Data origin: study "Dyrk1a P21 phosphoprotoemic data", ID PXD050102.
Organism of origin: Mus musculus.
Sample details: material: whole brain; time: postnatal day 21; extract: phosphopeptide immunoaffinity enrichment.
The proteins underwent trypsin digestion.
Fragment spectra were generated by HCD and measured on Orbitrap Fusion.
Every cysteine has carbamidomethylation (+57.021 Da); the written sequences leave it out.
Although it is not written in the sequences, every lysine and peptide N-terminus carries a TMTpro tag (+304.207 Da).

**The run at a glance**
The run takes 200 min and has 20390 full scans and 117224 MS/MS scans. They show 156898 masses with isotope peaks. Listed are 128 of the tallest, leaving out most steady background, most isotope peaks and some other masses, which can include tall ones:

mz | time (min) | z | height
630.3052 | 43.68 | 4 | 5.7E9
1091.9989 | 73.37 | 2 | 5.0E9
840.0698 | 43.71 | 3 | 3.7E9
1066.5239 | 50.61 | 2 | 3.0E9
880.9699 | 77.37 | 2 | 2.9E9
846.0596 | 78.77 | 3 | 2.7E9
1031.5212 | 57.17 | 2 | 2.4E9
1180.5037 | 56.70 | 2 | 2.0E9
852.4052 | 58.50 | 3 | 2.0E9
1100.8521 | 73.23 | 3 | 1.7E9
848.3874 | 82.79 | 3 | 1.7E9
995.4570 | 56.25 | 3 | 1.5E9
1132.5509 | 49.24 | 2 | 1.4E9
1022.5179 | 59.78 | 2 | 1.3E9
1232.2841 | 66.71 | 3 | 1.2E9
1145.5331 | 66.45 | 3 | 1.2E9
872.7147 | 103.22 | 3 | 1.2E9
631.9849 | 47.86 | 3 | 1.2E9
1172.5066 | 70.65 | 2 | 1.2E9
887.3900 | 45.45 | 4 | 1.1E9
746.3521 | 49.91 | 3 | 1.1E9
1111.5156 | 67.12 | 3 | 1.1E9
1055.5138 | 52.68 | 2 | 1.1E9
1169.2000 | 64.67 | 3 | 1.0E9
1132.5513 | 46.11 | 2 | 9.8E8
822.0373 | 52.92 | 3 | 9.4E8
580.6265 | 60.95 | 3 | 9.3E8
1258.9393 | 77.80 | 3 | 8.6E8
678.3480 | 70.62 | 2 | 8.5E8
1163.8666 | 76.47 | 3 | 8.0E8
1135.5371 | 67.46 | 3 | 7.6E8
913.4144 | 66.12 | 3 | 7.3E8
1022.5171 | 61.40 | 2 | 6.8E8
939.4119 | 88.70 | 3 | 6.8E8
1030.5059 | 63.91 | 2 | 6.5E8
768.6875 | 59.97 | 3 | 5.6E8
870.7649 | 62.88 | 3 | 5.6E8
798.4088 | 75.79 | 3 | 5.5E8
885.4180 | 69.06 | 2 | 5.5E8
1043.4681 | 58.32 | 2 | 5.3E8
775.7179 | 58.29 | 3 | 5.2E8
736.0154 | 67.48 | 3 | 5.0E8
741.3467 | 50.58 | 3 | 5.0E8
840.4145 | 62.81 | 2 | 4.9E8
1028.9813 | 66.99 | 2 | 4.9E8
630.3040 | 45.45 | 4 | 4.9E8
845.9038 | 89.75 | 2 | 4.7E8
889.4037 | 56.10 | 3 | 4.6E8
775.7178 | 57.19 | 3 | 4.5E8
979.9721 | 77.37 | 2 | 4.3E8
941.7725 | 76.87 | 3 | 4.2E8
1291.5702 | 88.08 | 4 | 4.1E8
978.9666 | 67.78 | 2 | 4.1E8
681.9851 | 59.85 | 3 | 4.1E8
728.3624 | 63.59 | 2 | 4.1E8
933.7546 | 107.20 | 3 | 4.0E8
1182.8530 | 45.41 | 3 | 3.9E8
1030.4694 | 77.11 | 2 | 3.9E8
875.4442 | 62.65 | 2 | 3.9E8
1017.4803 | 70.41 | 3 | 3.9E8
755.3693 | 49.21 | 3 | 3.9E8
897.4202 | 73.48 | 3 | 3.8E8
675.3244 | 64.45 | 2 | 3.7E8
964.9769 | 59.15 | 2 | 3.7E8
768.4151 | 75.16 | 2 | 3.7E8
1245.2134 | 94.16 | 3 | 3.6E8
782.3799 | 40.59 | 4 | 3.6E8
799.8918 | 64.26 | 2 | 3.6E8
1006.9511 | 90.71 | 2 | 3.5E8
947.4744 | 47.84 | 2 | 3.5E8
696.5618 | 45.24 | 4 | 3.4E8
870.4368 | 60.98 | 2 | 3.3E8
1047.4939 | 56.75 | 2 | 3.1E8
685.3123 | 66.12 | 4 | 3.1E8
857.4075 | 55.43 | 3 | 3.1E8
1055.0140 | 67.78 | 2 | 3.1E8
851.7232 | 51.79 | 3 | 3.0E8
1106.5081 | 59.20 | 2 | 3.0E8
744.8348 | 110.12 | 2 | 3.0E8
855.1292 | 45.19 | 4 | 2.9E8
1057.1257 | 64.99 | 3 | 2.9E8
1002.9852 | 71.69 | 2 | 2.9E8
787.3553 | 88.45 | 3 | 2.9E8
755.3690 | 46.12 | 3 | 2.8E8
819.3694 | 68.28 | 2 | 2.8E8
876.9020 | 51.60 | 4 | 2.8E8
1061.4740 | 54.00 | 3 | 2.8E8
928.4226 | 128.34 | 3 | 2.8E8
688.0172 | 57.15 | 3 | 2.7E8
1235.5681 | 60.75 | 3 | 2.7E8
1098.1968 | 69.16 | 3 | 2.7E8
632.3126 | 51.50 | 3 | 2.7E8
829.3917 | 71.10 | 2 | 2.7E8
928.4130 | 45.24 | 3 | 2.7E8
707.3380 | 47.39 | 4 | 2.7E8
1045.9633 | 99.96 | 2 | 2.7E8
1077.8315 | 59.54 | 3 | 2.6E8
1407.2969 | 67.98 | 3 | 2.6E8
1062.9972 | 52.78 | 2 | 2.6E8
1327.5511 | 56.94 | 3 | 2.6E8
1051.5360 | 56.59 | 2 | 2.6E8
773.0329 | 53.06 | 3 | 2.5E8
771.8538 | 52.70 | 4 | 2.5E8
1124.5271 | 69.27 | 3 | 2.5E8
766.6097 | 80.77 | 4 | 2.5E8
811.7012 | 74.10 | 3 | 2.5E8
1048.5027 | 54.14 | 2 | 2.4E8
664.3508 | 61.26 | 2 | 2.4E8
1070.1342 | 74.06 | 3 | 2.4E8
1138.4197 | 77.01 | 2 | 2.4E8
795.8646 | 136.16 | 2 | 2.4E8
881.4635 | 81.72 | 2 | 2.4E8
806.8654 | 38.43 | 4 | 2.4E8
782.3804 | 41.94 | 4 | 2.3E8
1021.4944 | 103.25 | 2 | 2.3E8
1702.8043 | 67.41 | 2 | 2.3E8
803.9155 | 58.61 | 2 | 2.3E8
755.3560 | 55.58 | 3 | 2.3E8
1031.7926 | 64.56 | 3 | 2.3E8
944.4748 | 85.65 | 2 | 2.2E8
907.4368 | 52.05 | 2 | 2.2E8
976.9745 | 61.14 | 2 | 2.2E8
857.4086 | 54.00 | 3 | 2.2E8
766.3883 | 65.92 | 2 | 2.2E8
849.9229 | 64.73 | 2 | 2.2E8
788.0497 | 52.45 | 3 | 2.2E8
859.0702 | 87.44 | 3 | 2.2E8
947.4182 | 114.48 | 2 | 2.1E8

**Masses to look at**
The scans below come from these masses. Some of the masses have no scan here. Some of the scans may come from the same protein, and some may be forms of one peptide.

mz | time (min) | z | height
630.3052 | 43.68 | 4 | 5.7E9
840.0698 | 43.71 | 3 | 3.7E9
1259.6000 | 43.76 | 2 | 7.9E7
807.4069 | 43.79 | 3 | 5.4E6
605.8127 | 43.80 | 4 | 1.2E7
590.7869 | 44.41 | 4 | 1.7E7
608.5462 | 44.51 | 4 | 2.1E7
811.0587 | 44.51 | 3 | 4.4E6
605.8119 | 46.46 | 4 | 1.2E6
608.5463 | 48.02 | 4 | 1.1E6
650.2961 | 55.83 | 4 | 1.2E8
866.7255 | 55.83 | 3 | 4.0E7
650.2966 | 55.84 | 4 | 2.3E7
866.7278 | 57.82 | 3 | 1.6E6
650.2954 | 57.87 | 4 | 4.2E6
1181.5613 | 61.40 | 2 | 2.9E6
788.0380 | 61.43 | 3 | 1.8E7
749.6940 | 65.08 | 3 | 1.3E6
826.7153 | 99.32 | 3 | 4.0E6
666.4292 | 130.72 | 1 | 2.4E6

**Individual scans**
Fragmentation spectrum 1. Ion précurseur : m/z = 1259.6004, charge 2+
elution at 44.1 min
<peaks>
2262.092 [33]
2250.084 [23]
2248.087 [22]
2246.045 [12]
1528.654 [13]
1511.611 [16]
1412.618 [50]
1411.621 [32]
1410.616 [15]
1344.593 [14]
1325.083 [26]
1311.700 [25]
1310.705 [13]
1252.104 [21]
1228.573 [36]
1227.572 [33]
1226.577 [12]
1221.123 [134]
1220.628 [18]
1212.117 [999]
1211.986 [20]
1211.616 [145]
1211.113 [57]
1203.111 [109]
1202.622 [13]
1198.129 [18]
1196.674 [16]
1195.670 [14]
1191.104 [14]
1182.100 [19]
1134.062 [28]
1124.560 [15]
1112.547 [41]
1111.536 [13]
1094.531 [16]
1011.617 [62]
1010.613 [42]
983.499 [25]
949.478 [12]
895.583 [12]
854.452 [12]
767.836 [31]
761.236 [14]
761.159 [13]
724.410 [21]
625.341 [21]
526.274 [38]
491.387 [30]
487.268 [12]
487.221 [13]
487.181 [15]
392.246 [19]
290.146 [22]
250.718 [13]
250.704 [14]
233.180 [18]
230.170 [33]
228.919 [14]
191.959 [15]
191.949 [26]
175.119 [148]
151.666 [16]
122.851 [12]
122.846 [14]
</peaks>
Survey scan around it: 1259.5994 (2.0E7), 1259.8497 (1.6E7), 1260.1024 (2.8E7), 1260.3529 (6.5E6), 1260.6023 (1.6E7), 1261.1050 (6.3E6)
Peak labels: y1 +R (175.119); y2 +D (290.146); y4 +HV (526.274); y5 +V (625.341); y6 +V (724.410); y9 +EEE (1111.536); b1 +S (392.246); b3 +AK (895.583); b4 +D (1010.613); y12-H3PO4 (1410.616)
Likeliest peptide: SAKDS[Phospho]DDEEEVVHVDR - fairly high, 90%
Protein: Syntaxin-1B (Stx1b, P61264)

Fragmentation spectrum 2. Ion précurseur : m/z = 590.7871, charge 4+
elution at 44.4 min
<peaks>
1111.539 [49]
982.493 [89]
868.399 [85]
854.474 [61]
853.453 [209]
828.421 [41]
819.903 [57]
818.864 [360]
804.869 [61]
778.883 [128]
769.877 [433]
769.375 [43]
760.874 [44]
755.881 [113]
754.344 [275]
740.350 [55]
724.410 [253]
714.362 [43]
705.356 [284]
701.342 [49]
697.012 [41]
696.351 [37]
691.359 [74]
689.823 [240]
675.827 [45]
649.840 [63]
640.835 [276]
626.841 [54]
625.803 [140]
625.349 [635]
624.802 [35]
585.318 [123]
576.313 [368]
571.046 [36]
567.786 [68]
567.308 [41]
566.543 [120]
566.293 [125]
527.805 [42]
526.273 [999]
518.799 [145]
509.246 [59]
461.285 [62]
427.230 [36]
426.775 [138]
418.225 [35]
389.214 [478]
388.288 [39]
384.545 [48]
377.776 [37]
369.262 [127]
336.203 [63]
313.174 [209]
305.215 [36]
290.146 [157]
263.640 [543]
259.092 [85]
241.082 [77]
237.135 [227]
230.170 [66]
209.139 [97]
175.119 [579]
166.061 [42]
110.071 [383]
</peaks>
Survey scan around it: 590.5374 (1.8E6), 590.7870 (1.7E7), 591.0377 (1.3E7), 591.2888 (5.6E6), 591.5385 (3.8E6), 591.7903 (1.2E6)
Relative to scan 1, the neutral mass is about 158.07 Da lighter. Shared peaks include scan 1's y1, y2, y4, y6 and y9.
Peak labels: y1 +R (175.119); y2 +D (290.146); y3 +V (389.214); y4 +H (526.273); y4++ (263.640); y5++ +V (313.174); y6 +V (724.410); y7 +E (853.453); y7++ (427.230); y8 +E (982.493); y9 +E (1111.539); b1++ +K (369.262); b2++ +D (426.775); b4++ +S[Phospho]D (567.786); b6++ +DE (689.823); b7++ +E (754.344); b8++ +E (818.864); b9++ +V (868.399); y4-NH3 (509.246); y7-H2O++ (418.225); b3-H3PO4++ (461.285); b4-H3PO4++ (518.799); b5-H3PO4++ (576.313); b6-H3PO4++ (640.835); b7-H3PO4++ (705.356); b8-H3PO4++ (769.877); parent-H3PO4++++ (566.293); internal VH-CO (209.139); internal VH (237.135); internal EE-H2O (241.082); internal EE (259.092); internal VVH (336.203); H immonium (110.071); whole tag (305.215); parent-H3PO4++++ M+1 (566.543)
Likeliest peptide: KDS[Phospho]DDEEEVVHVDR - high, 99%
Protein: Syntaxin-1B (Stx1b, P61264)

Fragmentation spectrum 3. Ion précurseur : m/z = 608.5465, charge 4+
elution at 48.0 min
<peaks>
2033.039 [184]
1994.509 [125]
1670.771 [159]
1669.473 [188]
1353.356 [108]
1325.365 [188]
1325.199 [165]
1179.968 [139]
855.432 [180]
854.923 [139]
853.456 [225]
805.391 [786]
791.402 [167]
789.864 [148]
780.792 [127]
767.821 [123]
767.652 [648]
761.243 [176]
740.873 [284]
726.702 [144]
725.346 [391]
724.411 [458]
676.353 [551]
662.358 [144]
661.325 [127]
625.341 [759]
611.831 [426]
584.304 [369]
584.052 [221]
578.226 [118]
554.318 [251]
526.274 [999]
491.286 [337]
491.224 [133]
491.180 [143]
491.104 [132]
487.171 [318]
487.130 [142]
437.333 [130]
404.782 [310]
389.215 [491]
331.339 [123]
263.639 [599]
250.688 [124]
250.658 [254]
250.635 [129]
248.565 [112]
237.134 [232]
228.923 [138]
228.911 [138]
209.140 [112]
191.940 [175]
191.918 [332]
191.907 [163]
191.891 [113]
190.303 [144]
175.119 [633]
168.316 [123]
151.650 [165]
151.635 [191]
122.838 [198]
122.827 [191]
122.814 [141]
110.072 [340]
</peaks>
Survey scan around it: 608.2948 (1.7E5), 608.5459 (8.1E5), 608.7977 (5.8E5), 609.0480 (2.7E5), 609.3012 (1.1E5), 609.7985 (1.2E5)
Against scan 2, the neutral mass is about 71.04 Da heavier. The peaks in common include that scan's y1, y3, y4, y4++, y6 and y7. Shifted by that mass, divided by the ion's charge: that scan's b1++ to 404.782 (b2++ here), b6++ to 725.346 (b7++ here), b7++ to 789.864 (b8++ here).
Peak labels: y1 +R (175.119); y3 +VD (389.215); y4 +H (526.274); y4++ (263.639); y5 +V (625.341); y6 +V (724.411); y7 +E (853.456); b2++ +AK (404.782); b7++ (725.346); b8++ +E (789.864); b5-H3PO4++ (554.318); b6-H3PO4++ (611.831); b7-H3PO4++ (676.353); b8-H3PO4++ (740.873); b9-H3PO4++ (805.391); b10-H3PO4++ (854.923); parent-H3PO4++++ (584.052); internal VH-CO (209.140); internal VH (237.134); H immonium (110.072); parent-H3PO4++++ M+1 (584.304); b10-H3PO4++ M+1 (855.432)
Likeliest peptide: AKDS[Phospho]DDEEEVVHVDR - high, 99%
Protein: Syntaxin-1B (Stx1b, P61264)

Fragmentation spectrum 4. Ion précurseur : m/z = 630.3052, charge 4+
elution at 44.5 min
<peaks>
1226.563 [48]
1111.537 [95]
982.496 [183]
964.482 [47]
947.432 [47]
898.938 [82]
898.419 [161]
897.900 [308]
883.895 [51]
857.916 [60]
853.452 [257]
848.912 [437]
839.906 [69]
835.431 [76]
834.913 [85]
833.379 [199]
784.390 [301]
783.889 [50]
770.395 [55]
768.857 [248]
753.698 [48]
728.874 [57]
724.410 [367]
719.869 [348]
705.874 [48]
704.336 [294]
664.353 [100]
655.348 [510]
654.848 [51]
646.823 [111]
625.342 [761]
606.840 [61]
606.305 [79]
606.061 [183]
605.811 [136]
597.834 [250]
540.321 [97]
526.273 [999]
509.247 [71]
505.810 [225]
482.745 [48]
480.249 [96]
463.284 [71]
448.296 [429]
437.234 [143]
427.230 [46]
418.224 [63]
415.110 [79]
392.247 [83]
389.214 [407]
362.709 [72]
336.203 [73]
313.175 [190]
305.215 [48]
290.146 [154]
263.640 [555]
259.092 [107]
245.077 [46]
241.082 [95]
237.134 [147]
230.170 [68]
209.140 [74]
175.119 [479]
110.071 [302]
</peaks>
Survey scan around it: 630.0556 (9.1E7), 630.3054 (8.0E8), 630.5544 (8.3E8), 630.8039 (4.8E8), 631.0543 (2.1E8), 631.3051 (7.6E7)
The same neutral mass as scan 1, at another charge and at about the same time. Recurring here: scan 1's b1, y1, y2, y4, y5, y6 and y9.
Peak labels: y1 +R (175.119); y2 +D (290.146); y3 +V (389.214); y4 +H (526.273); y4++ (263.640); y5 +V (625.342); y5++ (313.175); y6 +V (724.410); y6++ (362.709); y7 +E (853.452); y7++ (427.230); y8 +E (982.496); y9 +E (1111.537); y10 +D (1226.563); b1 +S (392.247); b2 +A (463.284); b3++ +K (448.296); b4++ +D (505.810); b6++ +S[Phospho]D (646.823); b7++ +D (704.336); b8++ +E (768.857); b9++ +E (833.379); b10++ +E (897.900); b11++ +V (947.432); y4-NH3 (509.247); y7-H2O++ (418.224); y8-H2O (964.482); y8-H2O++ (482.745); b5-H3PO4++ (540.321); b6-H3PO4++ (597.834); b7-H3PO4++ (655.348); b8-H3PO4++ (719.869); b9-H3PO4++ (784.390); b10-H3PO4++ (848.912); parent-H3PO4++++ (605.811); internal VH-CO (209.140); internal VH (237.134); internal EE-H2O (241.082); internal DE (245.077); internal EE (259.092); internal VVH (336.203); H immonium (110.071); whole tag (305.215); parent-H3PO4++++ M+1 (606.061)
Likeliest peptide: SAKDS[Phospho]DDEEEVVHVDR - high, 99%
Protein: Syntaxin-1B (Stx1b, P61264)

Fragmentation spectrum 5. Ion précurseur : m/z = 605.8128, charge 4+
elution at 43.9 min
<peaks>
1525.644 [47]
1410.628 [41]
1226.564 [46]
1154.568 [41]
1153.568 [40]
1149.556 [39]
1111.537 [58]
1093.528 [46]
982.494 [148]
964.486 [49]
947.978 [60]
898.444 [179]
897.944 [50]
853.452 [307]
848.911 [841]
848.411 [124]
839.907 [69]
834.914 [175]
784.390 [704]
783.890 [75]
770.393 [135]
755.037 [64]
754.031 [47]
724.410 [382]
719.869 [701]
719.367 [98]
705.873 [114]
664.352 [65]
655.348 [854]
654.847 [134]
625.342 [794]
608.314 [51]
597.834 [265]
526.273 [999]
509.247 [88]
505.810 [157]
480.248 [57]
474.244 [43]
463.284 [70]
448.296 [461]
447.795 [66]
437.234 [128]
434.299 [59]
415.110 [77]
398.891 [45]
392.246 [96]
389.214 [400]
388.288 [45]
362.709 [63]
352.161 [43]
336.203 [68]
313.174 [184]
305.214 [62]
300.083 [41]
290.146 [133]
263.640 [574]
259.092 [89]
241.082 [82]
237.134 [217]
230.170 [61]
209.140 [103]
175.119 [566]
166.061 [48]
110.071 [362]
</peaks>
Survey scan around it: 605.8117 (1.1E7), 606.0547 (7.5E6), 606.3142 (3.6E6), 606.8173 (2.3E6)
Relative to scan 1, this peptide measures about 97.96 Da lighter. The peaks in common include scan 1's b1, y1, y2, y4, y5, y6 and y9.
Peak labels: y1 +R (175.119); y2 +D (290.146); y3 +V (389.214); y4 +H (526.273); y4++ (263.640); y5 +V (625.342); y5++ (313.174); y6 +V (724.410); y6++ (362.709); y7 +E (853.452); y8 +E (982.494); y9 +E (1111.537); y10 +D (1226.564); y13 +DS[Dehydrated]D (1525.644); b1 +S (392.246); b2 +A (463.284); b3++ +K (448.296); b4++ +D (505.810); b6++ +S[Dehydrated]D (597.834); b7++ +D (655.348); b8++ +E (719.869); b9++ +E (784.390); b10++ +E (848.911); b11++ +V (898.444); b12++ +V (947.978); y4-NH3 (509.247); y5-NH3 (608.314); y8-H2O (964.486); y9-H2O (1093.528); b10-H2O++ (839.907); internal VH-CO (209.140); internal VH (237.134); internal EE-H2O (241.082); internal EE (259.092); internal DS[Dehydrated]D (300.083); internal VVH (336.203); internal HVD (352.161); internal DS[Dehydrated]DD (415.110); H immonium (110.071); whole tag (305.214)
Likeliest peptide: SAKDS[Dehydrated]DDEEEVVHVDR - medium, 80%; else SAKDSD[Dehydrated]DEEEVVHVDR - very low, 5%
These differ only in where the modification sits.
Protein: Syntaxin-1B (Stx1b, P61264)

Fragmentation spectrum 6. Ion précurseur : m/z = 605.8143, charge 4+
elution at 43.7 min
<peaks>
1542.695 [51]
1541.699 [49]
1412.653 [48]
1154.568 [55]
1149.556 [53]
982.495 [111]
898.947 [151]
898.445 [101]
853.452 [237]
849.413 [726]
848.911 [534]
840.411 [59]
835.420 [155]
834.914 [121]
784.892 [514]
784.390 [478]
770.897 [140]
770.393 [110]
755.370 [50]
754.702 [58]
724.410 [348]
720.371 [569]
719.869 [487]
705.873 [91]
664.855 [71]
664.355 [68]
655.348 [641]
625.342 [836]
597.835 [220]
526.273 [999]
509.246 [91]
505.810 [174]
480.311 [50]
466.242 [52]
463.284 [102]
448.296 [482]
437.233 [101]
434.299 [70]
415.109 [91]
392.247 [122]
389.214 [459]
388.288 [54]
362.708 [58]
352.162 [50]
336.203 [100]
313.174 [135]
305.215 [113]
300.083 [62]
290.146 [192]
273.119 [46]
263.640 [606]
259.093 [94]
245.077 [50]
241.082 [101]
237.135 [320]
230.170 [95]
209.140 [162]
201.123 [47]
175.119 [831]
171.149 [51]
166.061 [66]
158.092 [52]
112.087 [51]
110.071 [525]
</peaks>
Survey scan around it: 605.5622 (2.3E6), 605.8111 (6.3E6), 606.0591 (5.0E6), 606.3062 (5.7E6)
Relative to scan 1, the neutral mass is about 97.96 Da lighter. Recurring here: scan 1's b1, y1, y2, y4, y5 and y6.
Peak labels: y1 +R (175.119); y2 +D (290.146); y3 +V (389.214); y4 +H (526.273); y4++ (263.640); y5 +V (625.342); y5++ (313.174); y6 +V (724.410); y6++ (362.708); y7 +E (853.452); y8 +E (982.495); b1 +S (392.247); b2 +A (463.284); b3++ +K (448.296); b4++ +D (505.810); b6++ +S[Dehydrated]D (597.835); b7++ +D (655.348); b8++ +E (719.869); b9++ +E (784.390); b10++ +E (848.911); b11++ +V (898.445); y1-NH3 (158.092); y2-NH3 (273.119); y4-NH3 (509.246); internal VH-CO (209.140); internal VH (237.135); internal EE-H2O (241.082); internal DE (245.077); internal EE (259.093); internal DS[Dehydrated]D (300.083); internal VVH (336.203); internal HVD (352.162); internal DS[Dehydrated]DD (415.109); H immonium (110.071); R-NH3 immonium (112.087); whole tag (305.215); b8++ M+1 (720.371); b9++ M+1 (784.892); b10++ M+1 (849.413); b11++ M+1 (898.947)
Likeliest peptide: SAKDS[Dehydrated]DDEEEVVHVDR - medium, 80%; else SAKDSD[Dehydrated]DEEEVVHVDR - very low, 5%
These differ only in where the modification sits.
Protein: Syntaxin-1B (Stx1b, P61264)

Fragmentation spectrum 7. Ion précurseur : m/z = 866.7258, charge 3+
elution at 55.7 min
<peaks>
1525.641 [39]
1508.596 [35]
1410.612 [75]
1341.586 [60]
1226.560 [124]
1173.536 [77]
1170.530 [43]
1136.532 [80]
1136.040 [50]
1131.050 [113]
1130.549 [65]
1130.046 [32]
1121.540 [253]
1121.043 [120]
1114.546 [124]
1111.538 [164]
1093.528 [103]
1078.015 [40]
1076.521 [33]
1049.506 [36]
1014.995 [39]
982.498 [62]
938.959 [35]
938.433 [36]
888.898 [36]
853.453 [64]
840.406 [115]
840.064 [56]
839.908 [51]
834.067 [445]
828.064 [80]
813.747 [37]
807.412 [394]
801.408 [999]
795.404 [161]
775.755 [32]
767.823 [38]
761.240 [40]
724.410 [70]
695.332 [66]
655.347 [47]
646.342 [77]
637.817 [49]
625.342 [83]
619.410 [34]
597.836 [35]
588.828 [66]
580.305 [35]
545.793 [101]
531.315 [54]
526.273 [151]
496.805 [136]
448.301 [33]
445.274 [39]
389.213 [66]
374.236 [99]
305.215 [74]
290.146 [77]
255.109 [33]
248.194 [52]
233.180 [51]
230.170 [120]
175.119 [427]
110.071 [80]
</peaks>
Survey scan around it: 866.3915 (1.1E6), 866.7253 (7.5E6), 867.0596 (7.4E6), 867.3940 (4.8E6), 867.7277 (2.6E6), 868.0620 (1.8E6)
Against scan 4, the neutral mass is about 79.96 Da heavier. Recurring here: that scan's y3, y4, y5, y6, y7, y8, y9 and y10. Shifted by that mass, divided by the ion's charge: that scan's b4++ to 545.793.
Peak labels: y1 +R (175.119); y2 +D (290.146); y3 +V (389.213); y4 +H (526.273); y5 +V (625.342); y6 +V (724.410); y7 +E (853.453); y8 +E (982.498); y9 +E (1111.538); y10 +D (1226.560); y11 +D (1341.586); y12 +S[Phospho] (1508.596); b4++ (545.793); y9-H2O (1093.528); y12-H3PO4 (1410.612); y13-H3PO4 (1525.641); y15-H3PO4++ (1014.995); b2-H3PO4 (445.274); b4-H3PO4++ (496.805); b5-H3PO4++ (580.305); b6-H3PO4++ (637.817); b7-H3PO4++ (695.332); b10-H3PO4++ (888.898); b11-H3PO4++ (938.433); parent-H3PO4+++ (834.067); H immonium (110.071); whole tag (305.215)
Likeliest peptide: S[Phospho]AKDS[Phospho]DDEEEVVHVDR - high, 99%
Protein: Syntaxin-1B (Stx1b, P61264)

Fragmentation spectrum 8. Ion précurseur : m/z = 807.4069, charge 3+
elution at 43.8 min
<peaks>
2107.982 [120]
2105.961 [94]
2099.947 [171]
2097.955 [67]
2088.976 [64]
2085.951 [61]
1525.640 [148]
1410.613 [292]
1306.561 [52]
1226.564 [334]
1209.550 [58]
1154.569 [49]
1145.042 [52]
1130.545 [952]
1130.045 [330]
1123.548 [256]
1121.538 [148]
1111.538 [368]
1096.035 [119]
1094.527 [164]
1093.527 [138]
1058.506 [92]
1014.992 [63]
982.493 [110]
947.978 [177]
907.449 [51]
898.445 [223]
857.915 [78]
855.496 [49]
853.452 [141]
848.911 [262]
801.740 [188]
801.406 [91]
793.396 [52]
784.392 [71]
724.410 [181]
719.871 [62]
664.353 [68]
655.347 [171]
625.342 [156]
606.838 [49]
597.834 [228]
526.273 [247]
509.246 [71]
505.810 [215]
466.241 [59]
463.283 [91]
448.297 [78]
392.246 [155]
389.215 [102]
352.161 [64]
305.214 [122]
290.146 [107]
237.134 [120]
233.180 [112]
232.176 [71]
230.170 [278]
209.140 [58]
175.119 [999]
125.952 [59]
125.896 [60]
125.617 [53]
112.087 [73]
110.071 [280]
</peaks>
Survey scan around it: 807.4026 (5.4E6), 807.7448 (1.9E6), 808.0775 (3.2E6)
Compared with scan 1, this peptide measures about 97.99 Da lighter. Shared peaks include that scan's b1, y1, y2, y4, y5, y6 and y9.
Peak labels: y1 +R (175.119); y2 +D (290.146); y3 +V (389.215); y4 +H (526.273); y5 +V (625.342); y6 +V (724.410); y7 +E (853.452); y8 +E (982.493); y9 +E (1111.538); y10 +D (1226.564); y12 +S[Dehydrated]D (1410.613); y13 +D (1525.640); y15++ +AK (1014.992); b1 +S (392.246); b2 +A (463.283); b3++ +K (448.297); b4++ +D (505.810); b6++ +S[Dehydrated]D (597.834); b7++ +D (655.347); b8++ +E (719.871); b9++ +E (784.392); b10++ +E (848.911); b11++ +V (898.445); b12++ +V (947.978); b15++ +HVD (1123.548); y4-NH3 (509.246); y9-H2O (1093.527); parent-H2O+++ (801.406); parent-NH3+++ (801.740); internal VH-CO (209.140); internal VH (237.134); internal HVD (352.161); H immonium (110.071); R-NH3 immonium (112.087); whole tag (305.214); y9-H2O M+1 (1094.527)
Likeliest peptide: SAKDS[Dehydrated]DDEEEVVHVDR - medium, 75%; else SAKDSD[Dehydrated]DEEEVVHVDR - very low, 15%
These differ only in where the modification sits.
Protein: Syntaxin-1B (Stx1b, P61264)

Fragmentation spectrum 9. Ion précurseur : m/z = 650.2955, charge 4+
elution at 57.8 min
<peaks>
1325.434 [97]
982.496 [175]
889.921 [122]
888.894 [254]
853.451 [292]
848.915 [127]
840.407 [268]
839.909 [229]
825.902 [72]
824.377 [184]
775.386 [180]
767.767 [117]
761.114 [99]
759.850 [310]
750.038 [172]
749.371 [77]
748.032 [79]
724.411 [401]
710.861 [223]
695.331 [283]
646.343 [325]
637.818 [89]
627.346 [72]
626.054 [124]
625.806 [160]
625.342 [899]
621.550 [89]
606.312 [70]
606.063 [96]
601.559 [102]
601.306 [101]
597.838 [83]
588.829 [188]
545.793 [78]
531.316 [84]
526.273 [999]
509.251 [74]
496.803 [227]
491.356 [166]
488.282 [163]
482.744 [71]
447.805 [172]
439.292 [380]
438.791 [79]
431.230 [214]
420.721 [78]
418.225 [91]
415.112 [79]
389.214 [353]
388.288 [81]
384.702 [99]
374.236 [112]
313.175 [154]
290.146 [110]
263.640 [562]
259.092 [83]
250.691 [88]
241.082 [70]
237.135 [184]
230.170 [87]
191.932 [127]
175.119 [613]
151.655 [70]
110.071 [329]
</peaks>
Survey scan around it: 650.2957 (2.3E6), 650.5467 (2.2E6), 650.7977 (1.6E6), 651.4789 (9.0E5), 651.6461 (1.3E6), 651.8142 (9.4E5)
The same neutral mass as scan 7, at another charge, but 2 min later. Shared peaks include that scan's y1, y2, y3, y4, y5, y6, y7 and y8.
Peak labels: y1 +R (175.119); y2 +D (290.146); y3 +V (389.214); y4 +H (526.273); y4++ (263.640); y5 +V (625.342); y5++ (313.175); y6 +V (724.411); y7 +E (853.451); y8 +E (982.496); b3++ +S[Phospho]AK (488.282); b4++ +D (545.793); y4-NH3 (509.251); y7-H2O++ (418.225); y8-H2O++ (482.744); b3-H3PO4++ (439.292); b4-H3PO4++ (496.803); b6-H3PO4++ (637.818); b7-H3PO4++ (695.331); b8-H3PO4++ (759.850); b9-H3PO4++ (824.377); b10-H3PO4++ (888.894); parent-H3PO4++++ (625.806); internal VH (237.135); internal EE-H2O (241.082); internal EE (259.092); H immonium (110.071); parent-H3PO4++++ M+1 (626.054)
Likeliest peptide: S[Phospho]AKDS[Phospho]DDEEEVVHVDR - high, 99%
Protein: Syntaxin-1B (Stx1b, P61264)

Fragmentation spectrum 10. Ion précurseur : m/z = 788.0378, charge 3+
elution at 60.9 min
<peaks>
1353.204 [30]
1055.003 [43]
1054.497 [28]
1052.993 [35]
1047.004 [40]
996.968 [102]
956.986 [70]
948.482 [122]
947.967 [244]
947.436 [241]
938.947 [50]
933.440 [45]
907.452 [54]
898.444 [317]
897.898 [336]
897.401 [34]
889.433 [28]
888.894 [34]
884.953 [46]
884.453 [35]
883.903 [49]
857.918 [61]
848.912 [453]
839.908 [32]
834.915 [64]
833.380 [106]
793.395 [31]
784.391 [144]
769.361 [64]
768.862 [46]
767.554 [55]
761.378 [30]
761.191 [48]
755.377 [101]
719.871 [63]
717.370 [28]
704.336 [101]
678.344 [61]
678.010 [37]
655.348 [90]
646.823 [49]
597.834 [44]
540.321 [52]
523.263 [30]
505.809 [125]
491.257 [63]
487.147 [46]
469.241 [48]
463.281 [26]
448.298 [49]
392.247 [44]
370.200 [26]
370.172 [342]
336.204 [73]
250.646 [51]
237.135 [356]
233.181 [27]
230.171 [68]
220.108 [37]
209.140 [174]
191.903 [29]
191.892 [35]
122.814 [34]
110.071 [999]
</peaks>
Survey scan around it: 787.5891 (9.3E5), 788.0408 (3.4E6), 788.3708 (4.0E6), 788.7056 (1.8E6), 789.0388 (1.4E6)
Compared with scan 1, the neutral mass is about 156.09 Da lighter. The peaks in common include scan 1's b1. Moved by the same mass: that scan's y4 to 370.172 (y3 here), y5 to 469.241 (y4 here).
Peak labels: y3 +HVD (370.172); y4 +V (469.241); b1 +S (392.247); b2 +A (463.281); b3++ +K (448.298); b4++ +D (505.809); b6++ +S[Phospho]D (646.823); b7++ +D (704.336); b8++ +E (768.862); b9++ +E (833.380); b10++ +E (897.898); b11++ +V (947.436); b12++ +V (996.968); b5-H3PO4++ (540.321); b6-H3PO4++ (597.834); b7-H3PO4++ (655.348); b8-H3PO4++ (719.871); b9-H3PO4++ (784.391); b10-H3PO4++ (848.912); b10-H2O++ (888.894); b11-H3PO4++ (898.444); parent-H3PO4+++ (755.377); internal VH-CO (209.140); internal VH (237.135); internal VVH (336.204); H immonium (110.071); b8++ M+1 (769.361)
Likeliest peptide: SAKDS[Phospho]DDEEEVVHVD - high, 99%
Protein: Syntaxin-1B (Stx1b, P61264)

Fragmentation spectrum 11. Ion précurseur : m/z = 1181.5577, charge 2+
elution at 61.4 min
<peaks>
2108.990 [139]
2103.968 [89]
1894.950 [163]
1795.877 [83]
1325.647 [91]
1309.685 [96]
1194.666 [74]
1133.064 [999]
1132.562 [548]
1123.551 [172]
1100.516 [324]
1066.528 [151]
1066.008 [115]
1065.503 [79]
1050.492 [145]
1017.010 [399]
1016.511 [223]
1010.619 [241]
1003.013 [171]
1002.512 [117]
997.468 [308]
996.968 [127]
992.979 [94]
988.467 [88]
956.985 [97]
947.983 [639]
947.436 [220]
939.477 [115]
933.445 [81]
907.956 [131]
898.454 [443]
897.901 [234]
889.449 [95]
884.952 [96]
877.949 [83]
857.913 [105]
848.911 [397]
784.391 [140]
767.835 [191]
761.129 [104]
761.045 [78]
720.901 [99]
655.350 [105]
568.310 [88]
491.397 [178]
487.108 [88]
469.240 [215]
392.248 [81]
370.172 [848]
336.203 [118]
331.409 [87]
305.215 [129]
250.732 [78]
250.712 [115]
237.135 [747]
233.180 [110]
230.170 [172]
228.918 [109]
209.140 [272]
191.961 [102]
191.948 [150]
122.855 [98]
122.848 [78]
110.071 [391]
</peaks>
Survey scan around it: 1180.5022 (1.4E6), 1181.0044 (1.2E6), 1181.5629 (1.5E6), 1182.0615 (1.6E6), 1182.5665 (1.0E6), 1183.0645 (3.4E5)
Same neutral mass as scan 10, at another charge. Recurring here: scan 10's b1, b10++, b11++, b12++, y3 and y4.
Peak labels: y3 +HVD (370.172); y4 +V (469.240); y5 +V (568.310); b1 +S (392.248); b4 +AKD (1010.619); b10++ (897.901); b11++ +V (947.436); b12++ +V (996.968); b13++ +H (1065.503); b6-H3PO4 (1194.666); b7-H3PO4 (1309.685); b7-H3PO4++ (655.350); b9-H3PO4++ (784.391); b10-H3PO4++ (848.911); b11-H3PO4 (1795.877); b11-H3PO4++ (898.454); b12-H3PO4 (1894.950); b12-H3PO4++ (947.983); b12-NH3++ (988.467); b13-H3PO4++ (1016.511); parent-H3PO4++ (1132.562); internal VH-CO (209.140); internal VH (237.135); internal VVH (336.203); H immonium (110.071); whole tag (305.215); b13-H3PO4++ M+1 (1017.010); b13++ M+1 (1066.008); parent-H3PO4++ M+1 (1133.064)
Likeliest peptide: SAKDS[Phospho]DDEEEVVHVD - high, 99%
Protein: Syntaxin-1B (Stx1b, P61264)

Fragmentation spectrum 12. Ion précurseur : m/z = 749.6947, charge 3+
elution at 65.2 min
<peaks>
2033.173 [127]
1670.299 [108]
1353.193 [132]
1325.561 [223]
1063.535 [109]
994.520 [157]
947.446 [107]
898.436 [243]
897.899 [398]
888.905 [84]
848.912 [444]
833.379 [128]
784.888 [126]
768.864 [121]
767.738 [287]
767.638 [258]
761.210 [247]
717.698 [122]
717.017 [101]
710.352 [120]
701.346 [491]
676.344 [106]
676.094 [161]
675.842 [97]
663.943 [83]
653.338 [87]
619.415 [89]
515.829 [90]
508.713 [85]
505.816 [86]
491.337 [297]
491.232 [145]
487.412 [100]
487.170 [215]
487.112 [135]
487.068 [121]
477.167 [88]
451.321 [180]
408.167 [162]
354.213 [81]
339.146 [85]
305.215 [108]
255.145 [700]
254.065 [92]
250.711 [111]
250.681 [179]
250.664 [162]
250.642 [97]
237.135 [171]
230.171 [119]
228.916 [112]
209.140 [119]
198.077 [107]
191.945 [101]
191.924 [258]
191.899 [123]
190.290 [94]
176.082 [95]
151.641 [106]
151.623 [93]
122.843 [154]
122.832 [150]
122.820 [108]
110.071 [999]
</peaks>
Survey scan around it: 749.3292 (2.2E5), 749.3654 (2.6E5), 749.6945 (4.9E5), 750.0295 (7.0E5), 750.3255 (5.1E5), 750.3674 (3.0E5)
Against scan 10, the neutral mass is about 115.03 Da lighter. Shared peaks include that scan's b4++, b8++, b9++, b10++ and b11++. Shifted by that mass: that scan's y3 to 255.145 (y2 here), y4 to 354.213 (y3 here).
Peak labels: y2 +HV (255.145); y3 +V (354.213); b4++ (505.816); b8++ (768.864); b9++ +E (833.379); b10++ +E (897.899); b11++ +V (947.446); y2-H2O (237.135); b10-H3PO4++ (848.912); b10-H2O++ (888.905); b11-H3PO4++ (898.436); H immonium (110.071); whole tag (305.215)
Likeliest peptide: SAKDS[Phospho]DDEEEVVHV - medium, 65%; else S[Phospho]AKDSDDEEEVVHV - very low, 10%; else something unlisted - very low, 25%
These differ only in where the modification sits.
Protein: Syntaxin-1B (Stx1b, P61264), if the peptide is right

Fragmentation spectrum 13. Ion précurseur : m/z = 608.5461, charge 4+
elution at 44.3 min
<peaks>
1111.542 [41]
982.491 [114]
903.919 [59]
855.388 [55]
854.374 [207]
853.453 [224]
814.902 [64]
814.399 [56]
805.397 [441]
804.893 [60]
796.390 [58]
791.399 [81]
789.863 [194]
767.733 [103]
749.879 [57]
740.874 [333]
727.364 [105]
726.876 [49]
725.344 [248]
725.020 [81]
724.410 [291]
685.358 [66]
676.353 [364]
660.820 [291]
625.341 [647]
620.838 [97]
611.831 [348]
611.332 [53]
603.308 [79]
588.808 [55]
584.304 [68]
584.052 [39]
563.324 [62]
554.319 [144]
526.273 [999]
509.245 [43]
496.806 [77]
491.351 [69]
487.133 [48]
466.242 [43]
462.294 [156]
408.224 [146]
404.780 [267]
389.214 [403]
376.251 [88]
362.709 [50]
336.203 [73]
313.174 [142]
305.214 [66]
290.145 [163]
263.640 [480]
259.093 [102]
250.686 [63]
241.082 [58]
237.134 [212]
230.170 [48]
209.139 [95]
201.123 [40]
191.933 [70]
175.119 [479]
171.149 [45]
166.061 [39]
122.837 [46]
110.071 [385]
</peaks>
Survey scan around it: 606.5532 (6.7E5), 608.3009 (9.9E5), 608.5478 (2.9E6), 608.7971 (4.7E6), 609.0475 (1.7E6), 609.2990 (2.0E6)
Same precursor as scan 3, but 4 min earlier. The peaks in common include scan 3's b8++, y1, y3, y4, y4++, y5, y6 and y7.
Peak labels: y1 +R (175.119); y2 +D (290.145); y3 +V (389.214); y4 +H (526.273); y4++ (263.640); y5 +V (625.341); y5++ (313.174); y6 +V (724.410); y6++ (362.709); y7 +E (853.453); y8 +E (982.491); y9 +E (1111.542); b1 +A (376.251); b2++ +K (404.780); b3++ +D (462.294); b5++ +S[Phospho]D (603.308); b6++ +D (660.820); b7++ +E (725.344); b8++ +E (789.863); b10++ +EV (903.919); y4-NH3 (509.245); b4-H3PO4++ (496.806); b5-H3PO4++ (554.319); b6-H3PO4++ (611.831); b7-H3PO4++ (676.353); b8-H3PO4++ (740.874); b9-H3PO4++ (805.397); parent-H3PO4++++ (584.052); internal VH-CO (209.139); internal VH (237.134); internal EE-H2O (241.082); internal EE (259.093); internal VVH (336.203); H immonium (110.071); whole tag (305.214); parent-H3PO4++++ M+1 (584.304)
Likeliest peptide: AKDS[Phospho]DDEEEVVHVDR - high, 99%
Protein: Syntaxin-1B (Stx1b, P61264)

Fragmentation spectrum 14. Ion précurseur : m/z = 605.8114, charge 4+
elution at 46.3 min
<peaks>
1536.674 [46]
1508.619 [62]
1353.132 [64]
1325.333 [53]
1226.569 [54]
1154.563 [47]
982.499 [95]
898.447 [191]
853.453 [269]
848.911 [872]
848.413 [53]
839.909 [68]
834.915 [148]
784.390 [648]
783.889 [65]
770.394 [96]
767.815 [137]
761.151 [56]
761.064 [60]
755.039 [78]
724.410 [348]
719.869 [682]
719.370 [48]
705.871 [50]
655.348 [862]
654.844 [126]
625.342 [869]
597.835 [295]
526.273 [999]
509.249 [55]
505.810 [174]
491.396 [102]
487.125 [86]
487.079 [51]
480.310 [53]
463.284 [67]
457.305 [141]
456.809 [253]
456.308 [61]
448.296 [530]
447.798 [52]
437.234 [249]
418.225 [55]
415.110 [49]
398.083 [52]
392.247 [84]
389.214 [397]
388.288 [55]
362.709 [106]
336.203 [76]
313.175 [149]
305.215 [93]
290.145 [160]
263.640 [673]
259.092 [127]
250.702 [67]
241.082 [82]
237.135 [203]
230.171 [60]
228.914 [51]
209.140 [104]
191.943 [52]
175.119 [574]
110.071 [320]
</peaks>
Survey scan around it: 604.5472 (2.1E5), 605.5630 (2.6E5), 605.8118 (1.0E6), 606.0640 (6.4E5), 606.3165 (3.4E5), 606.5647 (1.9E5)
Relative to scan 1, this peptide measures about 97.97 Da lighter. The peaks in common include that scan's b1, y1, y2, y4, y5 and y6.
Peak labels: y1 +R (175.119); y2 +D (290.145); y3 +V (389.214); y4 +H (526.273); y4++ (263.640); y5 +V (625.342); y5++ (313.175); y6 +V (724.410); y6++ (362.709); y7 +E (853.453); y8 +E (982.499); y10 +DE (1226.569); b1 +S (392.247); b2 +A (463.284); b3++ +K (448.296); b4++ +D (505.810); b6++ +S[Dehydrated]D (597.835); b7++ +D (655.348); b8++ +E (719.869); b9++ +E (784.390); b10++ +E (848.911); b11++ +V (898.447); y4-NH3 (509.249); y7-H2O++ (418.225); y13-NH3 (1508.619); b10-H2O++ (839.909); internal VH-CO (209.140); internal VH (237.135); internal EE-H2O (241.082); internal EE (259.092); internal VVH (336.203); internal DS[Dehydrated]DD (415.110); H immonium (110.071); whole tag (305.215)
Likeliest peptide: SAKDS[Dehydrated]DDEEEVVHVDR - medium, 80%; else SAKDSD[Dehydrated]DEEEVVHVDR - very low, 5%
These differ only in where the modification sits.
Protein: Syntaxin-1B (Stx1b, P61264)

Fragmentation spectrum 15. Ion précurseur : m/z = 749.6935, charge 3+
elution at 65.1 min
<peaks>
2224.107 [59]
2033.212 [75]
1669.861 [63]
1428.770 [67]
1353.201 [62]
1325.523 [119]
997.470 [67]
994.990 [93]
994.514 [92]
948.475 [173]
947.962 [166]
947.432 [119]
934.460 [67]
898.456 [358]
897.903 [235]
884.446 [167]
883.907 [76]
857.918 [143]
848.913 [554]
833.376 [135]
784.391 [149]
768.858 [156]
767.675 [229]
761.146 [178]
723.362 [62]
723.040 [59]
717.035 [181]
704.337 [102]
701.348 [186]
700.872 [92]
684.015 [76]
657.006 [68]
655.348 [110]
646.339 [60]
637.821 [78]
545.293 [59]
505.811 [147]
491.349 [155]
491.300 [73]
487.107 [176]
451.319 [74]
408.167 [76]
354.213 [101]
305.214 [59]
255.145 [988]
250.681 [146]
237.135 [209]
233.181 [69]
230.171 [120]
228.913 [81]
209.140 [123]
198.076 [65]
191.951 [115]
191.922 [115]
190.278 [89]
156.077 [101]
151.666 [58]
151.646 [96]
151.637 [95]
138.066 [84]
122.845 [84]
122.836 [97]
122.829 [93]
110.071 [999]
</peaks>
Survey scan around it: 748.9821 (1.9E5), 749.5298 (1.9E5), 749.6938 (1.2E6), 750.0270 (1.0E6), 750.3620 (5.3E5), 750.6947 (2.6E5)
Compared with scan 10, this peptide measures about 115.03 Da lighter. Shared peaks include scan 10's b4++, b7++, b8++, b9++, b10++ and b11++. Shifted by that mass: that scan's y3 to 255.145 (y2 here), y4 to 354.213 (y3 here).
Peak labels: y2 +HV (255.145); y3 +V (354.213); b4++ (505.811); b7++ +S[Phospho]DD (704.337); b8++ +E (768.858); b9++ +E (833.376); b10++ +E (897.903); b11++ +V (947.432); y2-H2O (237.135); b6-H2O++ (637.821); b7-H3PO4++ (655.348); b9-H3PO4++ (784.391); b10-H3PO4++ (848.913); b11-H3PO4++ (898.456); parent-H3PO4+++ (717.035); H immonium (110.071); whole tag (305.214)
Likeliest peptide: SAKDS[Phospho]DDEEEVVHV - fairly high, 95%
Protein: Syntaxin-1B (Stx1b, P61264)

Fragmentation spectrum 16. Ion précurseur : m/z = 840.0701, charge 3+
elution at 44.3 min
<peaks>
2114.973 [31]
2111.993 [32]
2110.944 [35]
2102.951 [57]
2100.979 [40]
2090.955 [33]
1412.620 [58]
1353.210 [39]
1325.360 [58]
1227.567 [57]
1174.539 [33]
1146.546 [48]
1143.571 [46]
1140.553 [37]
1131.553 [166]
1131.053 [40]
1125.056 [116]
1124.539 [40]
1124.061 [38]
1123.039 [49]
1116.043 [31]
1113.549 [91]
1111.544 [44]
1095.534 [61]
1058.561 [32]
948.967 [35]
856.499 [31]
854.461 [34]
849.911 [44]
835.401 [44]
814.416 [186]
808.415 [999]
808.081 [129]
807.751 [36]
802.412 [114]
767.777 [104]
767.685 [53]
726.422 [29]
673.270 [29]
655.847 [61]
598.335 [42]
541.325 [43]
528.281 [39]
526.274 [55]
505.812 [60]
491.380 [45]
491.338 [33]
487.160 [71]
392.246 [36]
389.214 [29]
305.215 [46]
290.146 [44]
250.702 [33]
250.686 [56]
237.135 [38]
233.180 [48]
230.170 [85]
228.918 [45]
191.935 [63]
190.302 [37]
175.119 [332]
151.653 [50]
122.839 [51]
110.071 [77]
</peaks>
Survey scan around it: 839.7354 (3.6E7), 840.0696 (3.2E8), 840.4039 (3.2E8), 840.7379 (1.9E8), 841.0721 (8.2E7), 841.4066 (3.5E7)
Same neutral mass as scan 1, in a different charge state and at about the same time. Shared peaks include that scan's b1, y1, y2, y4 and y9.
Peak labels: y1 +R (175.119); y2 +D (290.146); y3 +V (389.214); y4 +H (526.274); y9 (1111.544); b1 +S (392.246); b4++ +AKD (505.812); b13-H2O (2111.993); H immonium (110.071); whole tag (305.215)
Likeliest peptide: SAKDS[Phospho]DDEEEVVHVDR - fairly high, 90%
Protein: Syntaxin-1B (Stx1b, P61264)

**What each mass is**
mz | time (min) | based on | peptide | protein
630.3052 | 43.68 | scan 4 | SAKDS[Phospho]DDEEEVVHVDR | Stx1b
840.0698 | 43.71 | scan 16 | SAKDS[Phospho]DDEEEVVHVDR | Stx1b
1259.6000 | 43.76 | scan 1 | SAKDS[Phospho]DDEEEVVHVDR | Stx1b
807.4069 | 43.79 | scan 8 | SAKDS[Dehydrated]DDEEEVVHVDR (site uncertain) | Stx1b
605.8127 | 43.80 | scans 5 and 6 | SAKDS[Dehydrated]DDEEEVVHVDR (site uncertain) | Stx1b
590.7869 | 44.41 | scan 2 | KDS[Phospho]DDEEEVVHVDR | Stx1b
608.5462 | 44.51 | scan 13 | AKDS[Phospho]DDEEEVVHVDR | Stx1b
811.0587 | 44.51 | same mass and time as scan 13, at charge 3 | AKDS[Phospho]DDEEEVVHVDR | Stx1b
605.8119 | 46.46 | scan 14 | SAKDS[Dehydrated]DDEEEVVHVDR (site uncertain) | Stx1b
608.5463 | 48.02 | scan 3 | AKDS[Phospho]DDEEEVVHVDR | Stx1b
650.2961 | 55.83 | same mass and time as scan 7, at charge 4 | S[Phospho]AKDS[Phospho]DDEEEVVHVDR | Stx1b
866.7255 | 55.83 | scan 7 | S[Phospho]AKDS[Phospho]DDEEEVVHVDR | Stx1b
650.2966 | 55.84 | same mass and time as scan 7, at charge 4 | S[Phospho]AKDS[Phospho]DDEEEVVHVDR | Stx1b
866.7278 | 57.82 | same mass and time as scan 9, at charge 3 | S[Phospho]AKDS[Phospho]DDEEEVVHVDR | Stx1b
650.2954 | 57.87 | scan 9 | S[Phospho]AKDS[Phospho]DDEEEVVHVDR | Stx1b
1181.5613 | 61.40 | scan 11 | SAKDS[Phospho]DDEEEVVHVD | Stx1b
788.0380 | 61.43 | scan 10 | SAKDS[Phospho]DDEEEVVHVD | Stx1b
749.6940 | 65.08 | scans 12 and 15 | SAKDS[Phospho]DDEEEVVHV | Stx1b
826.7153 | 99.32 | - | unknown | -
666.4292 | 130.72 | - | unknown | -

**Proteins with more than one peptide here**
- Scans 1, 2, 3, 4, 5, 6, 7, 8, 9, 10, 11, 13, 14, 15 and 16: 5 peptides of Syntaxin-1B (Stx1b, P61264). These scans cover residues 10-25 of its 288 residues. Scan 12 may belong here too.